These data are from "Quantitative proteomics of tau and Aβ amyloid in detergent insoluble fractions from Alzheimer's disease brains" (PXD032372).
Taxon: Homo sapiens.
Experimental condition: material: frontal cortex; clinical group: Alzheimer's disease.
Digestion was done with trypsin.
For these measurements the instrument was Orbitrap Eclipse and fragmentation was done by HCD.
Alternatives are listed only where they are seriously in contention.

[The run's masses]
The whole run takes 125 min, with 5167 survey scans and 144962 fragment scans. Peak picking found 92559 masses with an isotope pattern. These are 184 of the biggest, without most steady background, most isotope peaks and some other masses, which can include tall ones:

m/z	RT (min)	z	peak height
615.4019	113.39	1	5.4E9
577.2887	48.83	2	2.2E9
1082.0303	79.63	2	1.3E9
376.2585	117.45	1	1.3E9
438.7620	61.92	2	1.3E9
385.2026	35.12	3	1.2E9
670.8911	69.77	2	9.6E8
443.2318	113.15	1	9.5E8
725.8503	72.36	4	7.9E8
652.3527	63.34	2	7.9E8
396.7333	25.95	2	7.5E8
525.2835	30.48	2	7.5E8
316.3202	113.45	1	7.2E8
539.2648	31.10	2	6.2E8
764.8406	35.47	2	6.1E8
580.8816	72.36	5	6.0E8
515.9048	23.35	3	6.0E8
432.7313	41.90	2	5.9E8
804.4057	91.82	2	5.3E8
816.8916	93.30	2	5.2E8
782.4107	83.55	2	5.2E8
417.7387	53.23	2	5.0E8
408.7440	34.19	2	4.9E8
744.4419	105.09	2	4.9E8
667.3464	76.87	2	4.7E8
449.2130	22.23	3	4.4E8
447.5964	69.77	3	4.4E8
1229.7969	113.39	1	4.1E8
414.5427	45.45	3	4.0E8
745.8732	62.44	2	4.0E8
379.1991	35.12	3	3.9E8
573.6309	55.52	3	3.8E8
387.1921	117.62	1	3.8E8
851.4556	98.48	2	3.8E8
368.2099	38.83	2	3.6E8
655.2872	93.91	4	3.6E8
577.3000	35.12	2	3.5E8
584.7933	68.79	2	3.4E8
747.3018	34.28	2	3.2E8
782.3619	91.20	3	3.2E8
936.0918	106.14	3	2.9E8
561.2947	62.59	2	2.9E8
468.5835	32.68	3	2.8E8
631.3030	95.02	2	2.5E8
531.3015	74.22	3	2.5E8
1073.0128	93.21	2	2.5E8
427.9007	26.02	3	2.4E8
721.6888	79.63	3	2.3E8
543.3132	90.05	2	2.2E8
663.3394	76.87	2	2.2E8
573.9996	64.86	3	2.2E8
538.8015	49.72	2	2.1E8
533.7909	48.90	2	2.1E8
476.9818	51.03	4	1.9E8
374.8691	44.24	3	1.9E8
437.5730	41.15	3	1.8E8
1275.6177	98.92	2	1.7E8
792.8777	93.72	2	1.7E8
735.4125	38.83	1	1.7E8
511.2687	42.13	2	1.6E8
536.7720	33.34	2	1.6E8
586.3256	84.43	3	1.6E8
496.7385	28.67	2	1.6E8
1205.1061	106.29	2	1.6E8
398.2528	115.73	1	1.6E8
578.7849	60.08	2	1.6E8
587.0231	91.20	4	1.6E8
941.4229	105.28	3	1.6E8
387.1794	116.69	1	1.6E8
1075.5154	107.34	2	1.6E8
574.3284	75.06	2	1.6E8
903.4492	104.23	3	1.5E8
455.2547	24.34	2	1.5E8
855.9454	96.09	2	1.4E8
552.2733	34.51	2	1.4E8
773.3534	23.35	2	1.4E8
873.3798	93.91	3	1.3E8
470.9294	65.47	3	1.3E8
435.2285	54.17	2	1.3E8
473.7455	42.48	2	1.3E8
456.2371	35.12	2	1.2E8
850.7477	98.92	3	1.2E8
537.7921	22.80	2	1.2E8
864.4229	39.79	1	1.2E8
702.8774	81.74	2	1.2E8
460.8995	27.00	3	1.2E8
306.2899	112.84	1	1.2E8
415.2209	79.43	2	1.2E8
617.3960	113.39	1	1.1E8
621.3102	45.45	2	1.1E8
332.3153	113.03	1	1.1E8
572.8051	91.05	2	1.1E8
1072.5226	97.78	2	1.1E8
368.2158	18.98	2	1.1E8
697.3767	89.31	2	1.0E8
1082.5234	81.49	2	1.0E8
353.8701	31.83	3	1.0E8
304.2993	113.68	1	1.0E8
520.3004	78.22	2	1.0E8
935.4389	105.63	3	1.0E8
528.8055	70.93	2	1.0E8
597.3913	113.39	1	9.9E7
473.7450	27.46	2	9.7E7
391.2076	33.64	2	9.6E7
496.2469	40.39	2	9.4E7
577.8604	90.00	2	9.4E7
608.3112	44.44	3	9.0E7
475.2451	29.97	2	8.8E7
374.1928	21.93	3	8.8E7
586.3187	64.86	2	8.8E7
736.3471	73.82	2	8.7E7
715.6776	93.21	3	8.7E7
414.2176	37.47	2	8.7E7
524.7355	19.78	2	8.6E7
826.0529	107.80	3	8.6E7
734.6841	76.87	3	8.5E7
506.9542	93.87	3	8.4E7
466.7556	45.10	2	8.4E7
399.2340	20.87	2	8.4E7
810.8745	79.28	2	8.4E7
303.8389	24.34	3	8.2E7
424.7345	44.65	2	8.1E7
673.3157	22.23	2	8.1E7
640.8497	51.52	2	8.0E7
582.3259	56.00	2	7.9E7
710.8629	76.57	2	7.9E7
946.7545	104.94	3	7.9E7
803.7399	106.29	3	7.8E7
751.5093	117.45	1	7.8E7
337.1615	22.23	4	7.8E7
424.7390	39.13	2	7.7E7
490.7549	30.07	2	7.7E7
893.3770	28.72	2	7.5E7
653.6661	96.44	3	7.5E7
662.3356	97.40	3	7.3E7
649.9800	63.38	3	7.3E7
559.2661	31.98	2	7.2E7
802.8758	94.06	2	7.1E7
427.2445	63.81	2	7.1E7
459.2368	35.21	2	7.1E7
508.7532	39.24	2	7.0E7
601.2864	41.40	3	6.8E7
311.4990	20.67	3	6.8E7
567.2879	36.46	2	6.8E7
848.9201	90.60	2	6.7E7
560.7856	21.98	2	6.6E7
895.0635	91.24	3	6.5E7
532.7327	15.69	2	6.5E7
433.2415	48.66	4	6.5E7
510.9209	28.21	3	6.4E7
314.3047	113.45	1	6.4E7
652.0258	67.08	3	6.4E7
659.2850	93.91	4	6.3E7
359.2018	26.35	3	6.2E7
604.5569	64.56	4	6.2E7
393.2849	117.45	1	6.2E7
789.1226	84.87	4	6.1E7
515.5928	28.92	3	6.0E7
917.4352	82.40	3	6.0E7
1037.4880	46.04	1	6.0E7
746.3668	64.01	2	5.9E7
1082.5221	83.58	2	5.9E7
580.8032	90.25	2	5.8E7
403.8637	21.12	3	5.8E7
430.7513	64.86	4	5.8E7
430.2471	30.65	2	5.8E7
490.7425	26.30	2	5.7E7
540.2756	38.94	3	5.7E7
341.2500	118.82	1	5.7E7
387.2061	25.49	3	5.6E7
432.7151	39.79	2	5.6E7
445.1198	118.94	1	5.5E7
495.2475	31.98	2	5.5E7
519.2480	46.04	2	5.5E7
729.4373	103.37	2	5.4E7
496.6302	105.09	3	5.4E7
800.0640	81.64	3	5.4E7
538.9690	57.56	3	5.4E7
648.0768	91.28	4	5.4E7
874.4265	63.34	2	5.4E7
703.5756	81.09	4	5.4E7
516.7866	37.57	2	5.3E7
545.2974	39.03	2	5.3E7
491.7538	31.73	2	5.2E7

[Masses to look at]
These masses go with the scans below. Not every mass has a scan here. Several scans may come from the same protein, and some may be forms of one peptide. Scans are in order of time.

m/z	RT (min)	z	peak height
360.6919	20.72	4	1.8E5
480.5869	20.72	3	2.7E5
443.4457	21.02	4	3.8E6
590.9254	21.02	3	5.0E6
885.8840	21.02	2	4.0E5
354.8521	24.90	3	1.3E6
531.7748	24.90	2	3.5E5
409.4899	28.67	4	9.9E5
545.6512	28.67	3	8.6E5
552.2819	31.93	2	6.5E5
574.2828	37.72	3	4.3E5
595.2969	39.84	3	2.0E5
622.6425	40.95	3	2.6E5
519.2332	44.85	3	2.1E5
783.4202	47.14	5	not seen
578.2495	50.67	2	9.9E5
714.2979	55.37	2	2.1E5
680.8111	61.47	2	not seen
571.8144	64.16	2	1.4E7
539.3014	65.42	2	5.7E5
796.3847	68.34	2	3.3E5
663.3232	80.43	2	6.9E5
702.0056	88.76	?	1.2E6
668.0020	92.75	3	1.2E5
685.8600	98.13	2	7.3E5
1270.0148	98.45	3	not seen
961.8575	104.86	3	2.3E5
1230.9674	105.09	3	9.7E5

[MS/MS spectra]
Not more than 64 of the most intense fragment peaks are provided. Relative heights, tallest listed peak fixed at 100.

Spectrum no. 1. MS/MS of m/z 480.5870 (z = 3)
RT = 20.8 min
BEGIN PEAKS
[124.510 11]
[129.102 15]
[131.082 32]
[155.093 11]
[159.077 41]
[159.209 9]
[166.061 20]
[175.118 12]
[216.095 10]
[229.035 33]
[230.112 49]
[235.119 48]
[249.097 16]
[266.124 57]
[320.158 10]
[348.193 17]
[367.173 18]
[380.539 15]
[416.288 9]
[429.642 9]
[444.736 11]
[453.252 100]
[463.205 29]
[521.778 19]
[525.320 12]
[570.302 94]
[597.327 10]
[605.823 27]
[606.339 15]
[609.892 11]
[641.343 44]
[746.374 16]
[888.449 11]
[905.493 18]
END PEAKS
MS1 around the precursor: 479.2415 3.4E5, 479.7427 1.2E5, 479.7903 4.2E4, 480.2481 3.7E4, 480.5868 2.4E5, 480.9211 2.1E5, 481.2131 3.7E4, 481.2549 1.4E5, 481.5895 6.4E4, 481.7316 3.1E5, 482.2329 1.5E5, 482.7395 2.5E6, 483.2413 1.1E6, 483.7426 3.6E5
Matched peaks:
- y1, 175.118
- y4, 525.320
- y8, 905.493
- y8(2+), 453.252
- y9(2+), 521.778
- y10(2+), 570.302
- y11(2+), 605.823
- y12(2+), 641.343
- b2, 159.077
- b3, 230.112
- y8-17(2+), 444.736
- a2, 131.082
- internal PH, 235.119
Rank 1: SAAAPHPAPDRPPR, probability 0.99

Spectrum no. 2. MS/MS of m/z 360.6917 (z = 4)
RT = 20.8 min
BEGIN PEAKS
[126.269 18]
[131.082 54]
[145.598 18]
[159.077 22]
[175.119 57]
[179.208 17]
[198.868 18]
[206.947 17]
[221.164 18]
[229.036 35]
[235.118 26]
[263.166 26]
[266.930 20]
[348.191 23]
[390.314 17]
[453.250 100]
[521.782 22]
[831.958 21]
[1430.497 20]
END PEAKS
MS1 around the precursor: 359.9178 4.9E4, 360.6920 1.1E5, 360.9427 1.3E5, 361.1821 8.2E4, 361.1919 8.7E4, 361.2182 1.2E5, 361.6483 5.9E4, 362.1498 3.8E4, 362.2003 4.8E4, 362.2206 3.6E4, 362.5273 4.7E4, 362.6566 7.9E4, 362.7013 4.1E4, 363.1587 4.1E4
The same neutral mass as scan 1, at another charge and at about the same time. The peaks in common include that scan's b2, y1, y8(2+) and y9(2+).
Matched peaks:
- y1, 175.119
- y4(2+), 263.166
- y8(2+), 453.250
- y9(2+), 521.782
- y9(3+), 348.191
- b2, 159.077
- a2, 131.082
- internal PH, 235.118
Rank 1: SAAAPHPAPDRPPR, probability 0.90

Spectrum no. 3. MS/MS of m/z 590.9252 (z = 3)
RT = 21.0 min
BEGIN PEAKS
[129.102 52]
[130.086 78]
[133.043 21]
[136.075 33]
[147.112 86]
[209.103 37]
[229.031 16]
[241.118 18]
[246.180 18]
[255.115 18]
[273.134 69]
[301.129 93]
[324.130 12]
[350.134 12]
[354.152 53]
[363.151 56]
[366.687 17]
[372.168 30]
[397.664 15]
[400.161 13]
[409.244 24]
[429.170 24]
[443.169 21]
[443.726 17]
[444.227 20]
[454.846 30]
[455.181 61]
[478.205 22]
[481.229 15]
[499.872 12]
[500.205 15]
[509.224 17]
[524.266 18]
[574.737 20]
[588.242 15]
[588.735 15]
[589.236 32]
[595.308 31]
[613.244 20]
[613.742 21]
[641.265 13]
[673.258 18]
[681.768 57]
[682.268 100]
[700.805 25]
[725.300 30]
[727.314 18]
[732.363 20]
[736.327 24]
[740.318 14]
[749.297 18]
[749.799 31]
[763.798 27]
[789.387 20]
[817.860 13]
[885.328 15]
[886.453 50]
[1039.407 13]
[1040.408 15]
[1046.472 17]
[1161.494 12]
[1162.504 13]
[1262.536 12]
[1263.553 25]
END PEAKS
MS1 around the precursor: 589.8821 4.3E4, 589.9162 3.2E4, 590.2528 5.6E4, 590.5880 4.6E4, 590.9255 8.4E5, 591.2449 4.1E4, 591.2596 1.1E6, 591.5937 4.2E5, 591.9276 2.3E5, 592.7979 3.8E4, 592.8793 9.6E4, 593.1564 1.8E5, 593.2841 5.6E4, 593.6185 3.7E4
Matched peaks:
- y1, 147.112
- y2, 246.180
- y3, 409.244
- y4, 524.266
- y5, 595.308
- y6, 732.363
- y6(2+), 366.687
- y7, 789.387
- y8(2+), 443.726
- y9, 1046.472
- y10, 1161.494
- y11, 1262.536
- b2, 301.129
- b3, 372.168
- b4, 509.224
- b4(2+), 255.115
- b6, 725.300
- b6(2+), 363.151
- b7, 885.328
- b7(2+), 443.169
- b9, 1039.407
- b10(2+), 588.735
- b12(2+), 681.768
- y1-18, 129.102
- y1-17, 130.086
- y13-17(2+), 727.314
- b3-18, 354.152
- a2, 273.134
- a4, 481.229
- internal AH, 209.103
- internal HAD, 324.130
- internal ADY, 350.134
- internal PGHAD, 478.205
- internal PGHADY, 641.265
- C(cam) immonium, 133.043
- Y immonium, 136.075
- b9 M+1, 1040.408
- y10 M+1, 1162.504
Rank 1: HYAHTDC(+57.02)PGHADYVK, probability 0.99

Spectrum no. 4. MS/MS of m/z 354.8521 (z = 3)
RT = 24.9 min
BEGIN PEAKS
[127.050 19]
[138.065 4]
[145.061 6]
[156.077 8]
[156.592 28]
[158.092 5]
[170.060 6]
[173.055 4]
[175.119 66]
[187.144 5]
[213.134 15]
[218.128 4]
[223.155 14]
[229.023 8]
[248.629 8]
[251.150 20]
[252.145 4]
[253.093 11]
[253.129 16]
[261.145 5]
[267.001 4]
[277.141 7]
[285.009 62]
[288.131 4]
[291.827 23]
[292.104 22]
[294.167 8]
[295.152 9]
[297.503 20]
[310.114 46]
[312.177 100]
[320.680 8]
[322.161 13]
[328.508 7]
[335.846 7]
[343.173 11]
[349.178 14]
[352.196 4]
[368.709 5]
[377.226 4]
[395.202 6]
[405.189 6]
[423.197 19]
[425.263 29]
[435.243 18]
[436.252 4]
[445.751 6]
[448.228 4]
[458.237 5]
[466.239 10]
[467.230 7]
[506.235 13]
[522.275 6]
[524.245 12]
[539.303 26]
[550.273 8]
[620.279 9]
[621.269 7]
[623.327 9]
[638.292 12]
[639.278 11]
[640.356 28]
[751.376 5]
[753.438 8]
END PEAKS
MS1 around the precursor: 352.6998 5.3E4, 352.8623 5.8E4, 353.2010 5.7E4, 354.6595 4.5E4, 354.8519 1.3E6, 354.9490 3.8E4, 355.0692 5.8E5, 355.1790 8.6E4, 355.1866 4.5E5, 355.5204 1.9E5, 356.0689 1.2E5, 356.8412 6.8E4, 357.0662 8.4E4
Matched peaks:
- y1, 175.119
- y2, 312.177
- y2(2+), 156.592
- y3, 425.263
- y3(2+), 213.134
- y6, 640.356
- y6(2+), 320.680
- b4, 423.197
- b7, 638.292
- b8, 751.376
- y1-17, 158.092
- y2-18, 294.167
- y2-17, 295.152
- y6-17, 623.327
- b4-18, 405.189
- b7-18, 620.279
- a4, 395.202
- p-17(3+), 349.178
- internal GS-18, 127.050
- internal GS, 145.061
- internal LH-28, 223.155
- internal LH, 251.150
Rank 1: HGEVGSALHR, probability 0.90

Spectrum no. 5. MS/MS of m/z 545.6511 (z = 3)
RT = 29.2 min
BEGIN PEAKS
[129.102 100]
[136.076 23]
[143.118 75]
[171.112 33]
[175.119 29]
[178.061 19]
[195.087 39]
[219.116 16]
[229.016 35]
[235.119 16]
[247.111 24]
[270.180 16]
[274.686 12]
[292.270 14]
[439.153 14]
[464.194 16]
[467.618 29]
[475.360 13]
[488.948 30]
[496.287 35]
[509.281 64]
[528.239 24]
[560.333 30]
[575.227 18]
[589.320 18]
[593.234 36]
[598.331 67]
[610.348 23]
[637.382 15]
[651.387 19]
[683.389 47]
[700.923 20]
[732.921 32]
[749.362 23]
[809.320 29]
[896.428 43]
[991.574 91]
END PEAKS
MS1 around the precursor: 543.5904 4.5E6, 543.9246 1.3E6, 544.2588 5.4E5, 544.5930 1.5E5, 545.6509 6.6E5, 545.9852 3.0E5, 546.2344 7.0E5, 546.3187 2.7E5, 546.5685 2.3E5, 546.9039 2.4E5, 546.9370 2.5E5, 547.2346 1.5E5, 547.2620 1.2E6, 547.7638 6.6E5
Matched peaks:
- y4, 509.281
- y5, 637.382
- y9, 991.574
- y9(2+), 496.287
- y10(2+), 560.333
- y12(2+), 683.389
- y13(2+), 732.921
- y13(3+), 488.948
- b2, 171.112
- b3, 270.180
- y1-18, 129.102
- y12-64(2+), 651.387
- y13-64(2+), 700.923
- a2, 143.118
Rank 1: GLVM(+15.99)VKPGSIKPHQK, probability 0.90

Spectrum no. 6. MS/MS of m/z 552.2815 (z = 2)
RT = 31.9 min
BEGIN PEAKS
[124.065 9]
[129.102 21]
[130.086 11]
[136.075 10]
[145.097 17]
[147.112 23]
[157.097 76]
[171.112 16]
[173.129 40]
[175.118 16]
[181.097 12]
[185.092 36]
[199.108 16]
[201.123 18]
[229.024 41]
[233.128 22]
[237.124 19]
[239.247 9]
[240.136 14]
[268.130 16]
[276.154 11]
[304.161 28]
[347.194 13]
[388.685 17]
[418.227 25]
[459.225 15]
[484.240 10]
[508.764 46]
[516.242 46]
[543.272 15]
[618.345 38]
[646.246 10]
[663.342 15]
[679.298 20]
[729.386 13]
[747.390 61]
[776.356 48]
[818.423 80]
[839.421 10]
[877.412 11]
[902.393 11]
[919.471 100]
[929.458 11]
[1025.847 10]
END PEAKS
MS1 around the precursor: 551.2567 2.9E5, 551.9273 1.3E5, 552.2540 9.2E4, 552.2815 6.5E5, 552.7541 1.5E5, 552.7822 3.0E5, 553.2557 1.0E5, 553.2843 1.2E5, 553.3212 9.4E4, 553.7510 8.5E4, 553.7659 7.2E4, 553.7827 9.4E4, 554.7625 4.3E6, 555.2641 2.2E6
Matched peaks:
- y1, 147.112
- y2, 276.154
- y3, 347.194
- y4, 418.227
- y6, 618.345
- y7, 747.390
- y8, 818.423
- y9, 919.471
- y10(2+), 508.764
- b2, 185.092
- y1-18, 129.102
- y1-17, 130.086
- y7-18, 729.386
- b3-18, 268.130
- a2, 157.097
- p-18(2+), 543.272
- internal PT-28, 171.112
- internal SL-28, 173.129
- internal PT-18, 181.097
- internal PT, 199.108
- internal SL, 201.123
Rank 1: SPTAESLAAEK, probability 0.99

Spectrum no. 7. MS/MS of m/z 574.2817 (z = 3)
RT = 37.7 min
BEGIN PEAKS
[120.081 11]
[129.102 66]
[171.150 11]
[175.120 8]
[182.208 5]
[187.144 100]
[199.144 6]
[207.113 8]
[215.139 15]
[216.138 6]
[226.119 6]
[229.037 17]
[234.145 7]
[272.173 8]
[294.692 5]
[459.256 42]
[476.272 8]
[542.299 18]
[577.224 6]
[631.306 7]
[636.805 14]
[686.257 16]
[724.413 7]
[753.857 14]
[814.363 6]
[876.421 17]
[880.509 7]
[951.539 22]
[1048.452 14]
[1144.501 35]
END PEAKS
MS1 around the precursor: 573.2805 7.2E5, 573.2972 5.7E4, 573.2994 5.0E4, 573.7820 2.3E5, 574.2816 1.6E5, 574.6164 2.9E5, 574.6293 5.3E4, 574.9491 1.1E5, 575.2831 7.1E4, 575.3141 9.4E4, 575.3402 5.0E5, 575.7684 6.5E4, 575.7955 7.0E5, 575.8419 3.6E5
Matched peaks:
- y2, 234.145
- y4, 459.256
- y6, 631.306
- y11, 1144.501
- y12(2+), 636.805
- y14(2+), 753.857
- b2, 215.139
- y1-18, 129.102
- a2, 187.144
- internal PQ, 226.119
- F immonium, 120.081
Rank 1: TLSFKPC(+57.02)GAQGDPQSK, probability 0.90

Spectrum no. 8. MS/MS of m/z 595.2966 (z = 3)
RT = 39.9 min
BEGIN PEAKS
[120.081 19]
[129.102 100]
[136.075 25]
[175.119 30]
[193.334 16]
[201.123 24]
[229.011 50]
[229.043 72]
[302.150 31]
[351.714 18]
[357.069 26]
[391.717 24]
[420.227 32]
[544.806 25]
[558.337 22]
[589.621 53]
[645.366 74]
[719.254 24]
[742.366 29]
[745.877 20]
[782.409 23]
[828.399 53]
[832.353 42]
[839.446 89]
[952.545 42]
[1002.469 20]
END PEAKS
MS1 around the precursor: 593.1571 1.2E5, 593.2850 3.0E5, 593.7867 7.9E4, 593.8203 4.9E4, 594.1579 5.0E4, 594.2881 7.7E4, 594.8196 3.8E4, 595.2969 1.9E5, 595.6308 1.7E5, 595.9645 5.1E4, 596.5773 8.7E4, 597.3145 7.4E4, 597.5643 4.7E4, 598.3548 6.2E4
Matched peaks:
- y1, 175.119
- y4, 558.337
- y5, 645.366
- y6(2+), 391.717
- y7, 839.446
- y7(2+), 420.227
- y8, 952.545
- y12(2+), 742.366
- y14(2+), 828.399
- b6, 719.254
- b7, 832.353
- b9, 1002.469
- p-17(3+), 589.621
Rank 1: KGDEC(+57.02)ELLGHSK(+27.99)NIR, probability 0.85

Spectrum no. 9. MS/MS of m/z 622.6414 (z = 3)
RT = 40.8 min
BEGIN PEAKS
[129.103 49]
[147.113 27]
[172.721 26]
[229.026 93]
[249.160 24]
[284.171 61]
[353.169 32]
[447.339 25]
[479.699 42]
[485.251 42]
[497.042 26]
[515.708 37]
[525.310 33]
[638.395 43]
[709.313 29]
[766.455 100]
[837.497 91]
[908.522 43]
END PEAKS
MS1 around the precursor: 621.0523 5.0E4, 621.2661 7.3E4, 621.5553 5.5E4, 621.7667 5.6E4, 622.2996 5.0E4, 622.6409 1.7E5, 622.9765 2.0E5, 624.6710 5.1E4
Matched peaks:
- y1, 147.113
- y2, 284.171
- y4, 525.310
- y5, 638.395
- y7, 766.455
- y8, 837.497
- y9, 908.522
- b8(2+), 479.699
- y1-18, 129.103
- b6-18, 709.313
Rank 1: ERPPSC(+57.02)C(+57.02)AAAGALLQHK, probability 0.90

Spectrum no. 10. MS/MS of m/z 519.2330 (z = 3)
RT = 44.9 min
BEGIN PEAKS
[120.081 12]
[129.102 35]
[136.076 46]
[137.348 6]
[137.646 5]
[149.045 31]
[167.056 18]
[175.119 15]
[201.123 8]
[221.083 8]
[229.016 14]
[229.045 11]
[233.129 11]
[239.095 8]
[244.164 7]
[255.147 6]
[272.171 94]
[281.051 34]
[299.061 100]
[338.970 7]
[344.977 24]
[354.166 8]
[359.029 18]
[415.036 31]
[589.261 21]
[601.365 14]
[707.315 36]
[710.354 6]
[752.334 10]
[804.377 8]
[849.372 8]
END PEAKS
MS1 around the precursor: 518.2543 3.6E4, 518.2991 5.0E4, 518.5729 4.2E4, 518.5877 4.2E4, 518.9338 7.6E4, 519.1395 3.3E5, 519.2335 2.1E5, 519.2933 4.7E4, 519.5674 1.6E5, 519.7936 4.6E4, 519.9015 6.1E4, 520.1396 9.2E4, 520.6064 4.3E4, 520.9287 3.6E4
Matched peaks:
- y1, 175.119
- y2, 272.171
- y5, 589.261
- y6, 752.334
- y7, 849.372
- b6, 707.315
- b6(2+), 354.166
- b7, 804.377
- y2-17, 255.147
- F immonium, 120.081
- Y immonium, 136.076
Rank 1: KVGC(+57.02)FDPYSDDPR, probability 0.90

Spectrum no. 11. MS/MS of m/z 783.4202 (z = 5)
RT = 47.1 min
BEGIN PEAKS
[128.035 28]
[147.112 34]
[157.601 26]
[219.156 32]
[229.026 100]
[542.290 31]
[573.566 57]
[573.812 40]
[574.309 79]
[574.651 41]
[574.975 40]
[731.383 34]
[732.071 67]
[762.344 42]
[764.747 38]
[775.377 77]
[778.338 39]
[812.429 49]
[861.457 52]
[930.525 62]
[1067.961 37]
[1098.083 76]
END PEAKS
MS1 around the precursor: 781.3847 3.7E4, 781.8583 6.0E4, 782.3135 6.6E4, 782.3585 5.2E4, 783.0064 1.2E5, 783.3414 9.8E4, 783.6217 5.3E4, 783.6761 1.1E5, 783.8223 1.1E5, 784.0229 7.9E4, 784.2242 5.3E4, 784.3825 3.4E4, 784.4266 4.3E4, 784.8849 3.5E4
Matched peaks: no ion series assigned
Rank 1: not identified

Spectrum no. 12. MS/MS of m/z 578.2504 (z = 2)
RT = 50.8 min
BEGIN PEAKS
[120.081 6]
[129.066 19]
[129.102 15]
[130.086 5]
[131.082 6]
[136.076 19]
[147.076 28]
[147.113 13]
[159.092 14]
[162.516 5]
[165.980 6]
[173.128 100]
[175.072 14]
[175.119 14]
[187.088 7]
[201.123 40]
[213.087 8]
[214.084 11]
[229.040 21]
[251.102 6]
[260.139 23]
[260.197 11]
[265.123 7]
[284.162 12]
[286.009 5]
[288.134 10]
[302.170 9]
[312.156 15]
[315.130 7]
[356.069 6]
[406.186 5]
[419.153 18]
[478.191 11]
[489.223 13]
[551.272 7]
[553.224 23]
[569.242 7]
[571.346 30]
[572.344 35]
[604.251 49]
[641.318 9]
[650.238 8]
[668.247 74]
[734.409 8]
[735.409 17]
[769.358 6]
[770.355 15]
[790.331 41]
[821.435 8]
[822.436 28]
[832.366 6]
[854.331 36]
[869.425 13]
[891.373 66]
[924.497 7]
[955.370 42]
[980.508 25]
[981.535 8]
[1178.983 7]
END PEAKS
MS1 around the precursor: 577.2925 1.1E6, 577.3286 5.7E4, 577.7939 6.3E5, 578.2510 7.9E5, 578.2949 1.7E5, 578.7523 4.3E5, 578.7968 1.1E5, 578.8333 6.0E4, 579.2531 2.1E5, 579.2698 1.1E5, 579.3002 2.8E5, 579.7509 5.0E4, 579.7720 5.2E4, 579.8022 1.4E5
Matched peaks:
- y1, 175.119
- y3, 406.186
- y4, 553.224
- y5, 668.247
- y6, 854.331
- y7, 955.370
- y7(2+), 478.191
- b2, 201.123
- b3, 302.170
- y4-64, 489.223
- y5-64, 604.251
- y5-18, 650.238
- y6-64, 790.331
- y6-17(2+), 419.153
- y7-64, 891.373
- b3-18, 284.162
- a2, 173.128
- p-18(2+), 569.242
- W immonium, 159.092
Rank 1: SLTWDM(+15.99)AC(+57.02)R, probability 0.99

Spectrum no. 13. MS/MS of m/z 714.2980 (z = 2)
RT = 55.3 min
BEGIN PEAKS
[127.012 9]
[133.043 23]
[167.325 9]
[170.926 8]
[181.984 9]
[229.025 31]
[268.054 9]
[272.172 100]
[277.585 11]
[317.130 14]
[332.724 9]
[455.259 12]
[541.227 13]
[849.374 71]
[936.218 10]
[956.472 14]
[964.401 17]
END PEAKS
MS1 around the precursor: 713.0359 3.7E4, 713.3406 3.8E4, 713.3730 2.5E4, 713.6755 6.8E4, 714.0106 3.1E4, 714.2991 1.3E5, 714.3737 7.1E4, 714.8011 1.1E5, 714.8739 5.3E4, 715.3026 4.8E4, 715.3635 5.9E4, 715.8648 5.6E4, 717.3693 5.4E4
Matched peaks:
- y2, 272.172
- y7, 849.374
- y8, 964.401
- b3, 317.130
- C(cam) immonium, 133.043
Rank 1: VGC(+57.02)FDPYSDDPR, probability 0.90

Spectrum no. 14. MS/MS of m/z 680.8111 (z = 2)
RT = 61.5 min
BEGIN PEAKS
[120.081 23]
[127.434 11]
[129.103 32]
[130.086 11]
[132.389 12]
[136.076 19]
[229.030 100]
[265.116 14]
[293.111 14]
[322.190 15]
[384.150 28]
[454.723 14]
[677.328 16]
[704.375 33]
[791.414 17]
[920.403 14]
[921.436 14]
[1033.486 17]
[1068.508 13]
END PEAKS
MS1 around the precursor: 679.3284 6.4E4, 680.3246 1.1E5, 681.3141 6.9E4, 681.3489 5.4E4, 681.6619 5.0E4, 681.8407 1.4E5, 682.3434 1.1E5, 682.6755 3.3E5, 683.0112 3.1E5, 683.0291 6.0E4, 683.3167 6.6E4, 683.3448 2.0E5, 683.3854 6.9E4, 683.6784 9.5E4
Matched peaks:
- y2, 322.190
- y6, 704.375
- y7, 791.414
- y9, 1068.508
- b2, 293.111
- a2, 265.116
- F immonium, 120.081
- Y immonium, 136.076
Rank 1: YENYSPAVDFR, probability 0.90

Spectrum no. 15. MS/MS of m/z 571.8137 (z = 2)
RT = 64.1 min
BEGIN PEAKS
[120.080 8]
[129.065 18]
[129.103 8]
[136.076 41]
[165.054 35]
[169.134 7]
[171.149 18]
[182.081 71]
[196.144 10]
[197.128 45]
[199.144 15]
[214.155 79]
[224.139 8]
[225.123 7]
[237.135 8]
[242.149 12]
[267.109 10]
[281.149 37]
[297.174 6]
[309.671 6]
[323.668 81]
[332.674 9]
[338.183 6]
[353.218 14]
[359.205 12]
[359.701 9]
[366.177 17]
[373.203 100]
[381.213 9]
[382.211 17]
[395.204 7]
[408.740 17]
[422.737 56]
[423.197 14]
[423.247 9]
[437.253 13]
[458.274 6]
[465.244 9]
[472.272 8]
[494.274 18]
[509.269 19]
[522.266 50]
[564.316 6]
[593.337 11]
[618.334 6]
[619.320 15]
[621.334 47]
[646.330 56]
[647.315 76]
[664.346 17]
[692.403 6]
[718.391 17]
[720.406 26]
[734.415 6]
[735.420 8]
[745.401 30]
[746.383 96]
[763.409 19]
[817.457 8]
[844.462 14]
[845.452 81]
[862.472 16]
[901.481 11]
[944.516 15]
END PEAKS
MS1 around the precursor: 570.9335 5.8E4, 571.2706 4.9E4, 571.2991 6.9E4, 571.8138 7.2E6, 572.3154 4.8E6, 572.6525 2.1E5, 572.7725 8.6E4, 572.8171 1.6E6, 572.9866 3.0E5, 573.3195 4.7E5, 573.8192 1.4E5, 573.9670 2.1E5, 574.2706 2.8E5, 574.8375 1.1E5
Matched peaks:
- y1, 182.081
- y2, 281.149
- y6, 745.401
- y6(2+), 373.203
- y7, 844.462
- y7(2+), 422.737
- y8, 901.481
- b2, 242.149
- b6, 664.346
- b6(2+), 332.674
- b7, 763.409
- b7(2+), 382.211
- b8, 862.472
- b2-18, 224.139
- b2-17, 225.123
- b4-17, 381.213
- b5-18, 509.269
- b6-18, 646.330
- b6-17, 647.315
- b6-18(2+), 323.668
- b7-17, 746.383
- b8-17, 845.452
- b9-17, 944.516
- b9-18(2+), 472.272
- a2, 214.155
- a7, 735.420
- internal VV-28, 171.149
- internal VV, 199.144
- internal HV, 237.135
- internal EH, 267.109
- internal VEH, 366.177
- internal GVEH, 423.197
- internal VEHV, 465.244
- Y immonium, 136.076
Rank 1: QIGVEHVVVY, probability 0.99

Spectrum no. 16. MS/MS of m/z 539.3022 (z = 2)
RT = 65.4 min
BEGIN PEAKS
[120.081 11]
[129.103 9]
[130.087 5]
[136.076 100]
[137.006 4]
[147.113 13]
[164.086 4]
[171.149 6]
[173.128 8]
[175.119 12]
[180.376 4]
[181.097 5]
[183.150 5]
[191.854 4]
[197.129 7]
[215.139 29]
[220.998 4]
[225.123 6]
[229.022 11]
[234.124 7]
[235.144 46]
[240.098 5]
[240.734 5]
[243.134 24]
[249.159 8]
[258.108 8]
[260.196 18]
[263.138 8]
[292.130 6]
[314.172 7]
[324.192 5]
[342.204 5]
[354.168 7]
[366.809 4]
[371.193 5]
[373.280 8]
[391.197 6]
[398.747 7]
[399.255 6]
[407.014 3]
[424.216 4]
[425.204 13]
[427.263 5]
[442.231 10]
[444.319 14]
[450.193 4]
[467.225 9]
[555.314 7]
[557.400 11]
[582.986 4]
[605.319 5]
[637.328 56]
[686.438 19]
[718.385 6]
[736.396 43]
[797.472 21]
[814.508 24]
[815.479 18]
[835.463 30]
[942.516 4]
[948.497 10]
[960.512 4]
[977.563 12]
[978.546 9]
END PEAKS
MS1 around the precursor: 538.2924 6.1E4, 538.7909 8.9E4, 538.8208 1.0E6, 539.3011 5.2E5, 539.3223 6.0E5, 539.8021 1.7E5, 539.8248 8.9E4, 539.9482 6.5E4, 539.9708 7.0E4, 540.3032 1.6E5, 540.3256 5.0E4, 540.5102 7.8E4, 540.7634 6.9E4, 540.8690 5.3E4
Matched peaks:
- y1, 175.119
- y3, 467.225
- y5, 637.328
- y6, 736.396
- y7, 835.463
- b2, 243.134
- b3, 342.204
- y3-17, 450.193
- y6-18, 718.385
- b2-18, 225.123
- b3-18, 324.192
- a2, 215.139
- Y immonium, 136.076
Rank 1: ELVVGIYER, probability 0.98
Another precursor seems to contribute: VYQEIAILK/2 at m/z 538.82, with y1 147.113, y2 260.196, b2 263.138, y3 373.280, b3 391.197, y4 444.319, y5 557.400, y7 814.508, y8 977.563

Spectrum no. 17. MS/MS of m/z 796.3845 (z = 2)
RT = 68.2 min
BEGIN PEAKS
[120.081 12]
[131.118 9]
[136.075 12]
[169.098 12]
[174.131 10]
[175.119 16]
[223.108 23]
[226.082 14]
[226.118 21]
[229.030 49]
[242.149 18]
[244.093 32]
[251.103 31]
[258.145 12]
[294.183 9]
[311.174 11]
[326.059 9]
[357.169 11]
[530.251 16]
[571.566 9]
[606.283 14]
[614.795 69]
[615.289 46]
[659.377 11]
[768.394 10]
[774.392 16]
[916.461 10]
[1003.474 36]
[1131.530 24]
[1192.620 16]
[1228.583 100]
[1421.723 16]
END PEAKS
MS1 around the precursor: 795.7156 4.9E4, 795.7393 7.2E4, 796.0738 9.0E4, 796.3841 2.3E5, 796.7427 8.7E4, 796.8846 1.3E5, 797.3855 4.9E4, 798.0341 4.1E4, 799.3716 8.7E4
Matched peaks:
- y1, 175.119
- y5, 659.377
- y8, 1003.474
- y9, 1131.530
- y10, 1228.583
- y10(2+), 614.795
- b2, 251.103
- y10-17(2+), 606.283
- a2, 223.108
- internal PQ, 226.118
- Y immonium, 136.075
Rank 1: SYIPQNDDELELR, probability 0.99

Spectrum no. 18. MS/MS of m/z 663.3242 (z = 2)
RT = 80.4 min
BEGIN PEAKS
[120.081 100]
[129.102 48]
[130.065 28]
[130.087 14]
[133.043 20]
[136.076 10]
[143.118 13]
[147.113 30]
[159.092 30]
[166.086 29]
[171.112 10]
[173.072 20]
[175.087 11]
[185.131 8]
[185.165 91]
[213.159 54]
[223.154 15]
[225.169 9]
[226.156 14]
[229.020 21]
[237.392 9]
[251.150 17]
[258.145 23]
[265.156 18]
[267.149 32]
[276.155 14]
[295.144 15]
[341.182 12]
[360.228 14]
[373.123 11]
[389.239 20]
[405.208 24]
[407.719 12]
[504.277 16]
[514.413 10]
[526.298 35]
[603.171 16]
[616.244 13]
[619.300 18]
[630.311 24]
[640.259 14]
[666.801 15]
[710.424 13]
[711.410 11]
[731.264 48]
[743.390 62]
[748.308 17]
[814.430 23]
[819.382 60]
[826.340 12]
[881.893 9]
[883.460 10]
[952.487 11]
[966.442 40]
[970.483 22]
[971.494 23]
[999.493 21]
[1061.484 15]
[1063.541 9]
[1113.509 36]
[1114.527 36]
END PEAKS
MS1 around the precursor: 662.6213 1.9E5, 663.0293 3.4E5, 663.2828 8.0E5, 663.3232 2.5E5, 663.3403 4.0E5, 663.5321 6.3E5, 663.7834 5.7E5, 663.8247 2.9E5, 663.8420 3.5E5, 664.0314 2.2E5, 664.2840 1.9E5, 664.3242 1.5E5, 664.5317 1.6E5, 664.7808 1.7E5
Matched peaks:
- y1, 166.086
- y2, 265.156
- b2, 258.145
- b6, 630.311
- b7, 743.390
- b8, 814.430
- b8(2+), 407.719
- b10, 1061.484
- b9-18, 883.460
- F immonium, 120.081
- C(cam) immonium, 133.043
Rank 1: KEDISGIASC(+57.02)VF, probability 0.99

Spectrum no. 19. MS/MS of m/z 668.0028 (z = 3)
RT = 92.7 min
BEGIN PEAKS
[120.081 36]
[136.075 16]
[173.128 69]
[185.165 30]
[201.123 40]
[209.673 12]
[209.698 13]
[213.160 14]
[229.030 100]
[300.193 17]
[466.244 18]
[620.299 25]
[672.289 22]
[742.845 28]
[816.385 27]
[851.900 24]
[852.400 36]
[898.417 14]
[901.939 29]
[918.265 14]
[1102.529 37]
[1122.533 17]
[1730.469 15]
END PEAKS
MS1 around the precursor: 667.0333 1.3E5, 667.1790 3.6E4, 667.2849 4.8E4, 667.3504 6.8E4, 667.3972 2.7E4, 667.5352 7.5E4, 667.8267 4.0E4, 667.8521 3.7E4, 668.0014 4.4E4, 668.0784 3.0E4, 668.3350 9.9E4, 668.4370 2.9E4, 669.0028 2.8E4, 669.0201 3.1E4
Matched peaks:
- y3, 466.244
- y9, 1102.529
- y10(2+), 620.299
- y13(2+), 742.845
- y14(2+), 816.385
- y15(2+), 851.900
- b2, 201.123
- b3, 300.193
- a2, 173.128
- internal LV-28, 185.165
- internal LV, 213.160
- F immonium, 120.081
- Y immonium, 136.075
- y15(2+) M+1, 852.400
Rank 1: SLVAFGTSHGFGLFDYQR, probability 0.90

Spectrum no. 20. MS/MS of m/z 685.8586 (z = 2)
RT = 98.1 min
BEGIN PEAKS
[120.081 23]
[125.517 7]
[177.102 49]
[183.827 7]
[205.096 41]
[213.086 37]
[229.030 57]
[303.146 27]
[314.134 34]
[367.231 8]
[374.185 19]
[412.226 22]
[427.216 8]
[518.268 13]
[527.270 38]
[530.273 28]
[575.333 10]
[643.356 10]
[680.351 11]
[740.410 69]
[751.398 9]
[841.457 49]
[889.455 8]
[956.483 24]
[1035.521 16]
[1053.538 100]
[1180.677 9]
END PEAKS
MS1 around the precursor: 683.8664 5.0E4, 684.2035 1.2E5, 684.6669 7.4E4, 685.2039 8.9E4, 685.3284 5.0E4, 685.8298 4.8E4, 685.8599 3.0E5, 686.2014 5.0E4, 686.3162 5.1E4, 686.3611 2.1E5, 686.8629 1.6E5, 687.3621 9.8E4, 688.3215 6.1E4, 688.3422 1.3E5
Matched peaks:
- y2, 303.146
- y3, 374.185
- y5, 530.273
- y6, 643.356
- y7, 740.410
- y9, 956.483
- y10, 1053.538
- y10(2+), 527.270
- b2, 205.096
- b8, 841.457
- y8-18(2+), 412.226
- y10-18, 1035.521
- y10-18(2+), 518.268
- a2, 177.102
- internal PD, 213.086
- internal PDT, 314.134
- internal IPDT, 427.216
- internal PIGVAH, 575.333
- F immonium, 120.081
Rank 1: GFIPDTPIGVAHF, probability 0.99

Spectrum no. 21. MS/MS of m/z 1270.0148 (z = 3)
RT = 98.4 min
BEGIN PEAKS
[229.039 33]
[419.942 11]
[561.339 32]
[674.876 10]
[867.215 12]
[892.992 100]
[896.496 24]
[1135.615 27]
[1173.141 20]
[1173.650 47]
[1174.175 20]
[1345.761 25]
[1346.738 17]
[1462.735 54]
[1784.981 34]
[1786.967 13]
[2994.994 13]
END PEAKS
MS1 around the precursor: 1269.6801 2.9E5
Matched peaks:
- y10, 896.496
- y13, 1135.615
- y15, 1345.761
- y20, 1784.981
- y20(2+), 892.992
- y26(2+), 1173.141
- b12, 1462.735
- internal PPPGLV, 561.339
- y26(2+) M+1, 1173.650
Rank 1: SLWEHQQLLQAQPPPGLVPPSSAPLPAAPATAPAAAAR as its M+1 isotope, probability 0.60

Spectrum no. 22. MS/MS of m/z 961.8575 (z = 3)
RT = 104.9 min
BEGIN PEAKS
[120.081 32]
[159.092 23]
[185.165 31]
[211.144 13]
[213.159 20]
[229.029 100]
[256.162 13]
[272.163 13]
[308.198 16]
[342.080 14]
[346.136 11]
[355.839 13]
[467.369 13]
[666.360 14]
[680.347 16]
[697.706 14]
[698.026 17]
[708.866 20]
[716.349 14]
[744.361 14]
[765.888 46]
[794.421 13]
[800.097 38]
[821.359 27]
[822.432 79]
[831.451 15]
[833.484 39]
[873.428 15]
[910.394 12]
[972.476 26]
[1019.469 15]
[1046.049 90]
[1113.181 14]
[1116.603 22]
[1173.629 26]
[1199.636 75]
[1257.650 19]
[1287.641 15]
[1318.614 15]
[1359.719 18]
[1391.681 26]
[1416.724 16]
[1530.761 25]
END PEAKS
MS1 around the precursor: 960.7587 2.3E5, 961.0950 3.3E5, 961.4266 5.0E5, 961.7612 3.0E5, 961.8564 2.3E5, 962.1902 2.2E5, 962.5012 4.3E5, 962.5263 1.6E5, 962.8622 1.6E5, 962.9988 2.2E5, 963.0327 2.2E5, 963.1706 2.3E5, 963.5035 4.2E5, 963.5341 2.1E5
Matched peaks:
- y19(2+), 1046.049
- y22(2+), 1199.636
- b3, 272.163
Rank 1: SLALTPPLPPLPEASIYNTDHLALSPR, probability 0.60

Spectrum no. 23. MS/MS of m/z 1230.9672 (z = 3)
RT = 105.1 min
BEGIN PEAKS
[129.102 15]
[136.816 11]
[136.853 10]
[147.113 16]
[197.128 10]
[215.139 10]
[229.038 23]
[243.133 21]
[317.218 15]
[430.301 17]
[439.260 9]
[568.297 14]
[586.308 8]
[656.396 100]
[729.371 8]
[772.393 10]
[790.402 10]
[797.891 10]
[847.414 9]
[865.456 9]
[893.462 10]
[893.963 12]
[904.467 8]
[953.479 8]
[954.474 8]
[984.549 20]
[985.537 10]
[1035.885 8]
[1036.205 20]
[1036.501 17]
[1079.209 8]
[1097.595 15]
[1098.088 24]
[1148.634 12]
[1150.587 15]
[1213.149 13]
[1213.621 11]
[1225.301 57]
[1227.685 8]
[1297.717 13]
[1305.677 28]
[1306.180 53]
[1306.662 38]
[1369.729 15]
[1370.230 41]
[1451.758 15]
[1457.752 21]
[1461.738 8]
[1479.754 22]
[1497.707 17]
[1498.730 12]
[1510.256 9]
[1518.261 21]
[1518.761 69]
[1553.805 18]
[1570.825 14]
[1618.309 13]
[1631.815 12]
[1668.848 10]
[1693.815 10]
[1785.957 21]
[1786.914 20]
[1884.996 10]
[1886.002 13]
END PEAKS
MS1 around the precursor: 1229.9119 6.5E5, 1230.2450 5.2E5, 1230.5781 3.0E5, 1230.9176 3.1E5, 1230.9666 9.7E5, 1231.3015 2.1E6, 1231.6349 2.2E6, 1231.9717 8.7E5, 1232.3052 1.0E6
Matched peaks:
- y1, 147.113
- y3, 317.218
- y4, 430.301
- y6, 656.396
- y9, 984.549
- y12, 1297.717
- y13, 1457.752
- y13(2+), 729.371
- y14, 1570.825
- y17(2+), 893.462
- y18, 1884.996
- y21(2+), 1097.595
- y25(2+), 1305.677
- y26(2+), 1369.729
- y28(2+), 1479.754
- b2, 243.133
- b5, 586.308
- b7, 790.402
- b8, 953.479
- b13, 1497.707
- b14(2+), 797.891
- b15, 1693.815
- b15(2+), 847.414
- b28(2+), 1518.261
- y1-18, 129.102
- y14-17, 1553.805
- b4-18, 439.260
- b5-18, 568.297
- b7-18, 772.393
- b27-18(2+), 1451.758
- a2, 215.139
- p-17(3+), 1225.301
- internal PV, 197.128
- y17(2+) M+1, 893.963
- b8 M+1, 954.474
- y21(2+) M+1, 1098.088
- y25(2+) M+1, 1306.180
- y26(2+) M+1, 1370.230
- b28(2+) M+1, 1518.761
- y18 M+1, 1886.002
Rank 1: ELLTEFGYKGEETPVIVGSALC(+57.02)ALEGRDPELGLK, probability 0.99

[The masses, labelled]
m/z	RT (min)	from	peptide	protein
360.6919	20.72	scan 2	SAAAPHPAPDRPPR	IQSEC3
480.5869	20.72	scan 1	SAAAPHPAPDRPPR	IQSEC3
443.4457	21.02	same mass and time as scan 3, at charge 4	HYAHTDC(+57.02)PGHADYVK	TUFM
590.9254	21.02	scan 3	HYAHTDC(+57.02)PGHADYVK	TUFM
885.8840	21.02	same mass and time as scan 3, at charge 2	HYAHTDC(+57.02)PGHADYVK	TUFM
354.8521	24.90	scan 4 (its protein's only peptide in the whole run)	HGEVGSALHR	C10orf62 (rests on one peptide)
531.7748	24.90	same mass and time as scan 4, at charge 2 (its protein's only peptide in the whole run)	HGEVGSALHR	C10orf62 (rests on one peptide)
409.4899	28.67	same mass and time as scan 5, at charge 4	GLVM(+15.99)VKPGSIKPHQK	TUFM
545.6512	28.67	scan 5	GLVM(+15.99)VKPGSIKPHQK	TUFM
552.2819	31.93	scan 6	SPTAESLAAEK	IQSEC3
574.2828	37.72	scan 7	TLSFKPC(+57.02)GAQGDPQSK	IQSEC3
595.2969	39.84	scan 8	KGDEC(+57.02)ELLGHSK(+27.99)NIR	TUFM
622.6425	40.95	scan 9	ERPPSC(+57.02)C(+57.02)AAAGALLQHK	IQSEC3
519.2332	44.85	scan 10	KVGC(+57.02)FDPYSDDPR	LLGL1
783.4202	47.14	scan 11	unknown	-
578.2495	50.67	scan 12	SLTWDM(+15.99)AC(+57.02)R	TUFM
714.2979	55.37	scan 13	VGC(+57.02)FDPYSDDPR	LLGL1
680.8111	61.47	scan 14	YENYSPAVDFR	HERC3
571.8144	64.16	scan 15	QIGVEHVVVY	TUFM
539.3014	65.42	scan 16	ELVVGIYER	IQSEC3
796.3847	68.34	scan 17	SYIPQNDDELELR	SORBS1
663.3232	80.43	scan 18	KEDISGIASC(+57.02)VF	LLGL1
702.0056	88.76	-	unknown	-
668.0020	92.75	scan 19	SLVAFGTSHGFGLFDYQR	LLGL1
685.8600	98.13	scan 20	GFIPDTPIGVAHF	IQSEC3
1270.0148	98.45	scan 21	SLWEHQQLLQAQPPPGLVPPSSAPLPAAPATAPAAAAR as its M+1 isotope (uncertain)	IQSEC3, if the peptide is right
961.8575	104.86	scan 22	SLALTPPLPPLPEASIYNTDHLALSPR (uncertain)	SORBS1, if the peptide is right
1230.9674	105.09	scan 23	ELLTEFGYKGEETPVIVGSALC(+57.02)ALEGRDPELGLK	TUFM

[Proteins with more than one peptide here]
- Scans 1, 2, 6, 7, 9, 16 and 20: 6 peptides of IQ motif and SEC7 domain-containing protein 3 (IQSEC3, Q9UPP2). These scans cover residues 101-114, 154-170, 358-368, 677-689, 825-833 and 1001-1016 of its 1182 residues. Scan 21 may belong here too.
- Scans 3, 5, 8, 12, 15 and 23: 6 peptides of Elongation factor Tu, mitochondrial (TUFM, P49411). These scans cover residues 124-138, 173-182, 204-237, 289-303, 340-354 and 383-391 of its 455 residues.
- Scans 10, 13, 18 and 19: 4 peptides of Lethal(2) giant larvae protein homolog 1 (LLGL1, Q15334). These scans cover residues 502-514, 611-628 and 906-917 of its 1064 residues.